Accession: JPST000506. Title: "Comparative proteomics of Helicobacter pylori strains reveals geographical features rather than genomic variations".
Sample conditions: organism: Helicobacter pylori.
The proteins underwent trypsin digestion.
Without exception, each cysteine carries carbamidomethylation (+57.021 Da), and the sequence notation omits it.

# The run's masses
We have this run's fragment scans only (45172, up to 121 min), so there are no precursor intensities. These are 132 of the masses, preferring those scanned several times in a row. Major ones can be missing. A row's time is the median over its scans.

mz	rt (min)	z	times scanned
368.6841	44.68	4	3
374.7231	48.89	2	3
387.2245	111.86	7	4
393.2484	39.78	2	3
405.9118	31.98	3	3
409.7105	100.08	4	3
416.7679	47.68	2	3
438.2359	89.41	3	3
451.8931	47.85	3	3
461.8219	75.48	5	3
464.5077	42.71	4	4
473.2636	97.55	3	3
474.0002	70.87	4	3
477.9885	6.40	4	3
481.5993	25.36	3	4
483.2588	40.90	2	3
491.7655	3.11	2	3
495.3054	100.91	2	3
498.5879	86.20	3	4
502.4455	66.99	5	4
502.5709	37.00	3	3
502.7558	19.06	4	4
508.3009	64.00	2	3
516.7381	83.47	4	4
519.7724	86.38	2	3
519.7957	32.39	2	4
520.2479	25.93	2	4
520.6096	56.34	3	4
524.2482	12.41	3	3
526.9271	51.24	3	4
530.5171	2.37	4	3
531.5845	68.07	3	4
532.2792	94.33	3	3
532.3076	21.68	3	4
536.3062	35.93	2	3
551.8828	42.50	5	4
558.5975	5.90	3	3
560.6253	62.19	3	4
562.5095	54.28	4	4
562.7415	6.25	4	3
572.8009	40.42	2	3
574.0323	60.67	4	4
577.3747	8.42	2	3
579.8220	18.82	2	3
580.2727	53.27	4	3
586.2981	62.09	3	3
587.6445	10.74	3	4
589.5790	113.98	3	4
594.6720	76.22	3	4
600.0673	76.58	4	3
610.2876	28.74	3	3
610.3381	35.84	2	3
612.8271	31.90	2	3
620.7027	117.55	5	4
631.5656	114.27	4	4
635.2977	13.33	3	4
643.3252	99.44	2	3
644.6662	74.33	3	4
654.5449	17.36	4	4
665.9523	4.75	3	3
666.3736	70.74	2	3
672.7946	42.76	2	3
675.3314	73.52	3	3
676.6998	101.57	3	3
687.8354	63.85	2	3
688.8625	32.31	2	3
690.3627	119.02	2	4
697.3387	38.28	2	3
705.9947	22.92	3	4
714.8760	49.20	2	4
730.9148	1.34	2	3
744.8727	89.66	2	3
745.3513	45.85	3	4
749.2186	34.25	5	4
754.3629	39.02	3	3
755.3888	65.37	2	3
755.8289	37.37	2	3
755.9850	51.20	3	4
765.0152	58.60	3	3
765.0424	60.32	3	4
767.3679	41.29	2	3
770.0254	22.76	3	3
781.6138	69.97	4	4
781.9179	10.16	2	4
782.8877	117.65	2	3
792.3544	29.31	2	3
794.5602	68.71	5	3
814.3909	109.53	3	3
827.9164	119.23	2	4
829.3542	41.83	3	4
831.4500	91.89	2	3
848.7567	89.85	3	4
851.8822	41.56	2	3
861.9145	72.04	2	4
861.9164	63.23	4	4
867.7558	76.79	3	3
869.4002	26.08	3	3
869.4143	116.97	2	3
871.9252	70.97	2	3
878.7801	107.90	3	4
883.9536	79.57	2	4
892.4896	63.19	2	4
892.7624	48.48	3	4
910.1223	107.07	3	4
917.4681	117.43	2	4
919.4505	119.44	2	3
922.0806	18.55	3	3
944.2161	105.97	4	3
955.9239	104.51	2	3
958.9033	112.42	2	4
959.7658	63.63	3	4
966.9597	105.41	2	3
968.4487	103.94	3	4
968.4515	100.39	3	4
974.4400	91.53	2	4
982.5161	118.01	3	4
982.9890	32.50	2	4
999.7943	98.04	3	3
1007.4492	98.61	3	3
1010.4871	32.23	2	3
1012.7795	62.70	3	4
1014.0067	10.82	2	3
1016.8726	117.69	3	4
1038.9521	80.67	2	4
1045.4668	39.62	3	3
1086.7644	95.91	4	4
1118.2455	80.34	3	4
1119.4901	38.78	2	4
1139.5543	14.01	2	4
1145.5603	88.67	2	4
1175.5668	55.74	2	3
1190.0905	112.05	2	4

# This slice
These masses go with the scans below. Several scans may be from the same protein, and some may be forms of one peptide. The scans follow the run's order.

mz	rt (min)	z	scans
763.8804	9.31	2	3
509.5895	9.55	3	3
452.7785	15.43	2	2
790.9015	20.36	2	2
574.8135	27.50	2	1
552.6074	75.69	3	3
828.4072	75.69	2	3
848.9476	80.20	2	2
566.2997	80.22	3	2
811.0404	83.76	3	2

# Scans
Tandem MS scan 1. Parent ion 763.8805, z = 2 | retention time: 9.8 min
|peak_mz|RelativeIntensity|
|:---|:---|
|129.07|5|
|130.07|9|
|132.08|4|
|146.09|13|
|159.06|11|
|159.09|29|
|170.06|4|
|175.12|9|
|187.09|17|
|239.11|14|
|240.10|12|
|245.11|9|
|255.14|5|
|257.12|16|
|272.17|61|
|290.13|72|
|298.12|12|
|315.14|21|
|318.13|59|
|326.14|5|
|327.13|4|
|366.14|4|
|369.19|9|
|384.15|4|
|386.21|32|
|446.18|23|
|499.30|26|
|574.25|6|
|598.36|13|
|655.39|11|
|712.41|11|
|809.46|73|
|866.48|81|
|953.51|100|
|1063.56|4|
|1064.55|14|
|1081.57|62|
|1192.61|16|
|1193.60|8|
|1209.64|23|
Candidate: MWQQSGPGGVINPR - high
Annotated peaks:
y(1) +R: 175.12
y(2) +P: 272.17
y(3) +N: 386.21
y(4) +I: 499.30
y(5) +V: 598.36
y(6) +G: 655.39
y(7) +G: 712.41
y(8) +P: 809.46
y(9) +G: 866.48
y(10) +S: 953.51
y(11) +Q: 1081.57
y(12) +Q: 1209.64
b(2) +MW: 318.13
b(3) +Q: 446.18
b(4) +Q: 574.25
y(2)-NH3: 255.14
y(3)-NH3: 369.19
y(11)-H2O: 1063.56
y(11)-NH3: 1064.55
y(12)-NH3: 1192.61
a(2): 290.13
int(QQ): 257.12
int(WQ): 315.14
imm(W): 159.09

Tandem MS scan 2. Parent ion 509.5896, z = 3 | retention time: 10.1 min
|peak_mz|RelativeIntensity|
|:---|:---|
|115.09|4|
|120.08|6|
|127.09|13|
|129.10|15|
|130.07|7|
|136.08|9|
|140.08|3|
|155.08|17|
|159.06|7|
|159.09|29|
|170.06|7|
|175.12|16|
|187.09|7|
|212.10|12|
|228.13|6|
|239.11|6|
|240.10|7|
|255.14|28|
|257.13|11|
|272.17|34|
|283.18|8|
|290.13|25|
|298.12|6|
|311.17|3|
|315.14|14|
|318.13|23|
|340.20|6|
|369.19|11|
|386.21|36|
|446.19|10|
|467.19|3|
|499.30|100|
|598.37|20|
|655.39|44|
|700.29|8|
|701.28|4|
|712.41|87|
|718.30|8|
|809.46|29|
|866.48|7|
Same neutral mass as scan 1, in a different charge state and at about the same time. Shared peaks include scan 1's y(2), y(3), y(4), y(5), y(6), y(7), y(8) and y(9).
Candidate: MWQQSGPGGVINPR - high
Annotated peaks:
y(1) +R: 175.12
y(2) +P: 272.17
y(3) +N: 386.21
y(4) +I: 499.30
y(5) +V: 598.37
y(6) +G: 655.39
y(7) +G: 712.41
y(8) +P: 809.46
y(9) +G: 866.48
b(2) +MW: 318.13
b(3) +Q: 446.19
b(6) +QSG: 718.30
y(2)-NH3: 255.14
y(3)-NH3: 369.19
b(6)-H2O: 700.29
b(6)-NH3: 701.28
a(2): 290.13
int(GP-CO): 127.09
int(GP): 155.08
int(NP): 212.10
int(IN): 228.13
int(QQ): 257.13
int(PGGV): 311.17
int(WQ): 315.14
imm(W): 159.09

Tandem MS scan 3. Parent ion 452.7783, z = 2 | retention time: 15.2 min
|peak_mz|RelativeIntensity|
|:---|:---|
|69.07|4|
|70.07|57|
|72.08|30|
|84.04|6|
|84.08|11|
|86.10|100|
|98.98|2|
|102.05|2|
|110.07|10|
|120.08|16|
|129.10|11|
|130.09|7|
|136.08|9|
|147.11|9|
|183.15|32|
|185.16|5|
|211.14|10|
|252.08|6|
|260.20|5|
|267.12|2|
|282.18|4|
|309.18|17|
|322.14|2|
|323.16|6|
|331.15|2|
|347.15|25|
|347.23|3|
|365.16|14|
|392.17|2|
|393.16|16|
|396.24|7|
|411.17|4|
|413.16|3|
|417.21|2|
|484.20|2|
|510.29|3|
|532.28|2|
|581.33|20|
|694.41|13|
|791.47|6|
Candidate: IPIAYSLK - high
Annotated peaks:
y(1) +K: 147.11
y(2) +L: 260.20
y(3) +S: 347.23
y(4) +Y: 510.29
y(5) +A: 581.33
y(6) +I: 694.41
y(7) +P: 791.47
y(7)^2: 396.24
b(2) +IP: 211.14
y(1)-H2O: 129.10
y(1)-NH3: 130.09
a(2): 183.15
int(PIA): 282.18
int(AYS): 322.14
int(PIAYS): 532.28
imm(P): 70.07
imm(K-NH3): 84.08
imm(L/I): 86.10
imm(Y): 136.08

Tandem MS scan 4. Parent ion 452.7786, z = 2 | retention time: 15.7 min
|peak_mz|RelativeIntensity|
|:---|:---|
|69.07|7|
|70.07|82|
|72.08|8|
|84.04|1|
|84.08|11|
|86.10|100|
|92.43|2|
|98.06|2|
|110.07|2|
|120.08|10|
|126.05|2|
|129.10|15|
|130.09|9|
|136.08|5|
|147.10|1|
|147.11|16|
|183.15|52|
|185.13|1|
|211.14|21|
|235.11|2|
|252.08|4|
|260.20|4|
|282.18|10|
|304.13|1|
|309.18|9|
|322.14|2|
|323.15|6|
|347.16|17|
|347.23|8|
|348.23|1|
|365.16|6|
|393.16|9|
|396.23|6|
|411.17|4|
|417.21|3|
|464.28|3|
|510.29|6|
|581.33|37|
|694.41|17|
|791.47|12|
The same precursor as scan 3. The peaks in common include that scan's y(1), y(2), y(3), y(4), y(5), y(6), y(7) and y(7)^2.
Candidate: IPIAYSLK - high
Annotated peaks:
y(1) +K: 147.11
y(2) +L: 260.20
y(3) +S: 347.23
y(4) +Y: 510.29
y(5) +A: 581.33
y(6) +I: 694.41
y(7) +P: 791.47
y(7)^2: 396.23
b(2) +IP: 211.14
y(1)-H2O: 129.10
y(1)-NH3: 130.09
a(2): 183.15
int(IA): 185.13
int(AY): 235.11
int(PIA): 282.18
int(AYS-H2O): 304.13
int(AYS): 322.14
imm(P): 70.07
imm(K-NH3): 84.08
imm(L/I): 86.10
imm(Y): 136.08

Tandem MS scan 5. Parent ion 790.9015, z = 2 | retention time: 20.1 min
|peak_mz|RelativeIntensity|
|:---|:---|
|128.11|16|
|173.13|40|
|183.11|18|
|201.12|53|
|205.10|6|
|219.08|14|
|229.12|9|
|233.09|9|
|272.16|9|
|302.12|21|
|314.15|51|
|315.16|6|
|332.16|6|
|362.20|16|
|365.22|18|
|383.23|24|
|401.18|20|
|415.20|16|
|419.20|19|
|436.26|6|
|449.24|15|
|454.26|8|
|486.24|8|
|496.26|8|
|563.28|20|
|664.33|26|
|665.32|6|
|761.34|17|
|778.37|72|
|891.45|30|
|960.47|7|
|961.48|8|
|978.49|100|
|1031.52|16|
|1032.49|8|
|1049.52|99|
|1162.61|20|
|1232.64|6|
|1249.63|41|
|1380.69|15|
Candidate: VTMSLASINTNSNTK - high
Annotated peaks:
y(3) +NTK: 362.20
y(4) +S: 449.24
y(5) +N: 563.28
y(6) +T: 664.33
y(7) +N: 778.37
y(8) +I: 891.45
y(9) +S: 978.49
y(10) +A: 1049.52
y(11) +L: 1162.61
y(12) +S: 1249.63
y(13) +M: 1380.69
b(2) +VT: 201.12
b(3) +M: 332.16
b(4) +S: 419.20
y(7)-NH3: 761.34
y(9)-H2O: 960.47
y(10)-H2O: 1031.52
y(10)-NH3: 1032.49
b(2)-H2O: 183.11
b(3)-H2O: 314.15
b(4)-H2O: 401.18
a(2): 173.13
int(TM-CO): 205.10
int(MS): 219.08
int(TM): 233.09
int(SLA): 272.16
y(9)-H2O+i: 961.48

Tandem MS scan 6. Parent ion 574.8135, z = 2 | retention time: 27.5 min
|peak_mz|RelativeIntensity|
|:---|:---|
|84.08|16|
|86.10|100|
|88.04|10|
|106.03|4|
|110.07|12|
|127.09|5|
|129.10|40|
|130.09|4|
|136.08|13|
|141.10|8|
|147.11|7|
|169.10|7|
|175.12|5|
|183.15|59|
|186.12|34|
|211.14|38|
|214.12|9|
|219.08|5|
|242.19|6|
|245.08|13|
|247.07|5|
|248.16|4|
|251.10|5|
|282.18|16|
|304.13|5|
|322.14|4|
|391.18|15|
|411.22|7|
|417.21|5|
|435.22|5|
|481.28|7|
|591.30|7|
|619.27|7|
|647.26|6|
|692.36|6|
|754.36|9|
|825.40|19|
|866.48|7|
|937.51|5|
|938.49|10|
Compared with scan 4, this peptide measures about 244.07 Da heavier. Shared peaks include that scan's b(2). Moved by the same mass: that scan's y(1) to 391.18 (y(3) here), y(3) to 591.30 (y(5) here), y(4) to 754.36 (y(6) here), y(5) to 825.40 (y(7) here), y(6) to 938.49 (y(8) here).
Candidate: IPIAYSLKED - high
Annotated peaks:
y(3) +KED: 391.18
y(5) +SL: 591.30
y(6) +Y: 754.36
y(7) +A: 825.40
y(8) +I: 938.49
b(2) +IP: 211.14
y(2)-H2O: 245.08
a(2): 183.15
int(LK): 242.19
int(YS): 251.10
int(PIA): 282.18
int(AYS-H2O): 304.13
int(AYS): 322.14
int(IAYS): 435.22
imm(K-NH3): 84.08
imm(L/I): 86.10
imm(D): 88.04
imm(Y): 136.08

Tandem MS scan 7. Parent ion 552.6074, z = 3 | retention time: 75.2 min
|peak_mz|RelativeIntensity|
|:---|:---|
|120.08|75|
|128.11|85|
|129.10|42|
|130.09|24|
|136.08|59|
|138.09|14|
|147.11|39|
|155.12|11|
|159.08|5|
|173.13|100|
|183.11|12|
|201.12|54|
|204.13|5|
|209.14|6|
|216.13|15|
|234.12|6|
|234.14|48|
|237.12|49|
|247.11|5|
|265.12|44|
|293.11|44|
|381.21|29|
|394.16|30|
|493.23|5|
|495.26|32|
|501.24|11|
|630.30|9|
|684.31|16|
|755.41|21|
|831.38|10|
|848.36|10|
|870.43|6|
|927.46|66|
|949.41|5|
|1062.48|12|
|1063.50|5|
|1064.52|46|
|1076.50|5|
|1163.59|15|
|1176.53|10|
Candidate: VTYEVHGDFINFSK - high
Annotated peaks:
y(1) +K: 147.11
y(2) +S: 234.14
y(3) +F: 381.21
y(4) +N: 495.26
y(6) +FI: 755.41
y(7) +D: 870.43
y(8) +G: 927.46
y(9) +H: 1064.52
y(10) +V: 1163.59
b(2) +VT: 201.12
b(4) +YE: 493.23
y(1)-H2O: 129.10
y(1)-NH3: 130.09
y(2)-H2O: 216.13
b(2)-H2O: 183.11
a(2): 173.13
int(TY-H2O): 247.11
int(TY): 265.12
int(YE): 293.11
int(TYE): 394.16
imm(F): 120.08
imm(Y): 136.08

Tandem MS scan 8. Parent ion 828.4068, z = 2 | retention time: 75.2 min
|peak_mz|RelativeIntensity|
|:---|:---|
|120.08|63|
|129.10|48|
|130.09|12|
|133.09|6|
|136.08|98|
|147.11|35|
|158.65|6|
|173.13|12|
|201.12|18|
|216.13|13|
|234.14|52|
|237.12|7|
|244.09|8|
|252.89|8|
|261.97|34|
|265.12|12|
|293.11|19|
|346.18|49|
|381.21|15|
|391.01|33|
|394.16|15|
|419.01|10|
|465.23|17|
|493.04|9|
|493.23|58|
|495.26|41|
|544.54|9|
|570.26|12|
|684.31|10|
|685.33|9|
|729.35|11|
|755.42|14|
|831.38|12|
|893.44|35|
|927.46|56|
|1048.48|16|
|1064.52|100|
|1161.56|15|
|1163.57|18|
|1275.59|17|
Same neutral mass as scan 7, at another charge and at about the same time. Recurring here: scan 7's y(1), y(2), y(3), y(4), y(6), y(8), y(9) and y(10).
Candidate: VTYEVHGDFINFSK - high
Annotated peaks:
y(1) +K: 147.11
y(2) +S: 234.14
y(3) +F: 381.21
y(4) +N: 495.26
y(6) +FI: 755.42
y(8) +GD: 927.46
y(9) +H: 1064.52
y(10) +V: 1163.57
b(2) +VT: 201.12
b(4) +YE: 493.23
b(6) +VH: 729.35
b(9) +GDF: 1048.48
b(10) +I: 1161.56
b(11) +N: 1275.59
y(1)-H2O: 129.10
y(1)-NH3: 130.09
y(2)-H2O: 216.13
b(3)-H2O: 346.18
a(2): 173.13
int(TY): 265.12
int(YE): 293.11
int(TYE): 394.16
imm(F): 120.08
imm(Y): 136.08

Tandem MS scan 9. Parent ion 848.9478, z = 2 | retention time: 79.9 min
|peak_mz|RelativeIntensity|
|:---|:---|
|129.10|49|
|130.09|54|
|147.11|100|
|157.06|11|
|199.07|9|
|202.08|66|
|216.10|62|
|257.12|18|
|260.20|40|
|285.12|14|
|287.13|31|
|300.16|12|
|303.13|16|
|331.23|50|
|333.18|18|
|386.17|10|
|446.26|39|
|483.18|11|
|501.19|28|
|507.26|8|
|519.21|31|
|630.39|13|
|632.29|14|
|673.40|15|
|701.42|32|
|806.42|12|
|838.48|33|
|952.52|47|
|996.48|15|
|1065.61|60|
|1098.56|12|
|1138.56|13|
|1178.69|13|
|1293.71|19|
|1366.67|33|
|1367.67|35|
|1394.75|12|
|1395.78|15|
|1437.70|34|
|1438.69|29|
Candidate: SNTTDILNHAALDAIK - high
Annotated peaks:
y(1) +K: 147.11
y(2) +I: 260.20
y(3) +A: 331.23
y(4) +D: 446.26
y(6) +AL: 630.39
y(7) +A: 701.42
y(8) +H: 838.48
y(9) +N: 952.52
y(10) +L: 1065.61
y(11) +I: 1178.69
y(12) +D: 1293.71
y(13) +T: 1394.75
b(2) +SN: 202.08
b(3) +T: 303.13
b(5) +TD: 519.21
b(6) +I: 632.29
b(9) +LNH: 996.48
b(11) +AA: 1138.56
b(13) +LD: 1366.67
b(14) +A: 1437.70
y(1)-H2O: 129.10
y(1)-NH3: 130.09
b(3)-H2O: 285.12
b(4)-H2O: 386.17
b(5)-H2O: 501.19
int(NT): 216.10
int(ALD): 300.16
b(13)+i: 1367.67

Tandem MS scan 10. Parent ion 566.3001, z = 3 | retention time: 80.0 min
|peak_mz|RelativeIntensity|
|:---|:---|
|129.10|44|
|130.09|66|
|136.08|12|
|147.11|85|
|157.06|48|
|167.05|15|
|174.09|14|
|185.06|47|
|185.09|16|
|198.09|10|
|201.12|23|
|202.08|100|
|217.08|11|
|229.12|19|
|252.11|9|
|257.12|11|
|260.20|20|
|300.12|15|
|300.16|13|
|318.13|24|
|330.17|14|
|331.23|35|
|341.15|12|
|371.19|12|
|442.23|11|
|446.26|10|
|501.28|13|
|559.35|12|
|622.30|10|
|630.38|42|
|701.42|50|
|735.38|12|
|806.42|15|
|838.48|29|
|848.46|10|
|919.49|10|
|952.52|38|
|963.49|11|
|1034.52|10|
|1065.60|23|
Same neutral mass as scan 9, in a different charge state and at about the same time. Recurring here: that scan's y(2), y(3), y(4), y(6), y(7), y(8), y(9) and y(10).
Candidate: SNTTDILNHAALDAIK - high
Annotated peaks:
y(1) +K: 147.11
y(2) +I: 260.20
y(3) +A: 331.23
y(4) +D: 446.26
y(5) +L: 559.35
y(6) +A: 630.38
y(7) +A: 701.42
y(8) +H: 838.48
y(9) +N: 952.52
y(10) +L: 1065.60
b(2) +SN: 202.08
y(1)-H2O: 129.10
y(1)-NH3: 130.09
b(2)-NH3: 185.06
a(2): 174.09
int(DI-CO): 201.12
int(TD): 217.08
int(DI): 229.12
int(NH): 252.11
int(TTD-H2O): 300.12
int(ALD): 300.16
int(TTD): 318.13
int(TDI): 330.17
int(AALD): 371.19

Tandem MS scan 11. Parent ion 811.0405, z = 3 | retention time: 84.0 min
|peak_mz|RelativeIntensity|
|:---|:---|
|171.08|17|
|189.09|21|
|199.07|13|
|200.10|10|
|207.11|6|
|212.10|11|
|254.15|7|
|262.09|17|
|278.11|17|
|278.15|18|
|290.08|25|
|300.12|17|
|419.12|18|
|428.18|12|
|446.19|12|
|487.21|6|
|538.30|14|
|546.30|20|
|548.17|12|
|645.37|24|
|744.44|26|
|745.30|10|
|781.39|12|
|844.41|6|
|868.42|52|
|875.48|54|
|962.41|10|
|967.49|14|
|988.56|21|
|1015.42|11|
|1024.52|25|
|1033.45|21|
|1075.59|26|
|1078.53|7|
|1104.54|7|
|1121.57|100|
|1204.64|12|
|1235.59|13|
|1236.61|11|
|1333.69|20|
Candidate: TSEGATSEAQAYNPGVSNEFLMK - high
Annotated peaks:
y(2) +MK: 278.15
y(4) +FL: 538.30
y(6) +NE: 781.39
y(7) +S: 868.42
y(8) +V: 967.49
y(9) +G: 1024.52
y(10) +P: 1121.57
y(11) +N: 1235.59
b(2) +TS: 189.09
b(5) +EGA: 446.19
b(10): 962.41
b(11) +A: 1033.45
y(10)-NH3: 1104.54
b(2)-H2O: 171.08
b(3)-H2O: 300.12
b(5)-H2O: 428.18
b(8)-H2O: 745.30
b(11)-H2O: 1015.42
int(AQ): 200.10
int(NP): 212.10
int(PGV): 254.15
int(YN): 278.11

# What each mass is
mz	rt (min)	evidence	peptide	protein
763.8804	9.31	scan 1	MWQQSGPGGVINPR	a variant or close relative of hofC
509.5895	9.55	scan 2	MWQQSGPGGVINPR	a variant or close relative of hofC
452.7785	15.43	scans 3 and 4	IPIAYSLK	Energy transducer TonB (A0A1Q9J920)
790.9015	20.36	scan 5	VTMSLASINTNSNTK	Energy transducer TonB (A0A1Q9J920)
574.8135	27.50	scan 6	IPIAYSLKED	Energy transducer TonB (A0A1Q9J920)
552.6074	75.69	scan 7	VTYEVHGDFINFSK	hofC
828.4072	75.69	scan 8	VTYEVHGDFINFSK	hofC
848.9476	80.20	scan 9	SNTTDILNHAALDAIK	Energy transducer TonB (A0A1Q9J920)
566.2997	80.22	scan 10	SNTTDILNHAALDAIK	Energy transducer TonB (A0A1Q9J920)
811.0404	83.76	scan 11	TSEGATSEAQAYNPGVSNEFLMK	Energy transducer TonB (A0A1Q9J920)

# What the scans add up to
- Scans 1, 2, 7 and 8: 2 peptides of Outer membrane beta-barrel protein HofC (hofC, A0A0T6M6C4) or of its close relatives.
- Scans 3, 4, 5, 6, 9, 10 and 11: 5 peptides of Energy transducer TonB (BIZ48_04430, A0A1Q9J920). These scans cover residues 51-65, 179-201, 245-260 and 277-286 of its 286 residues.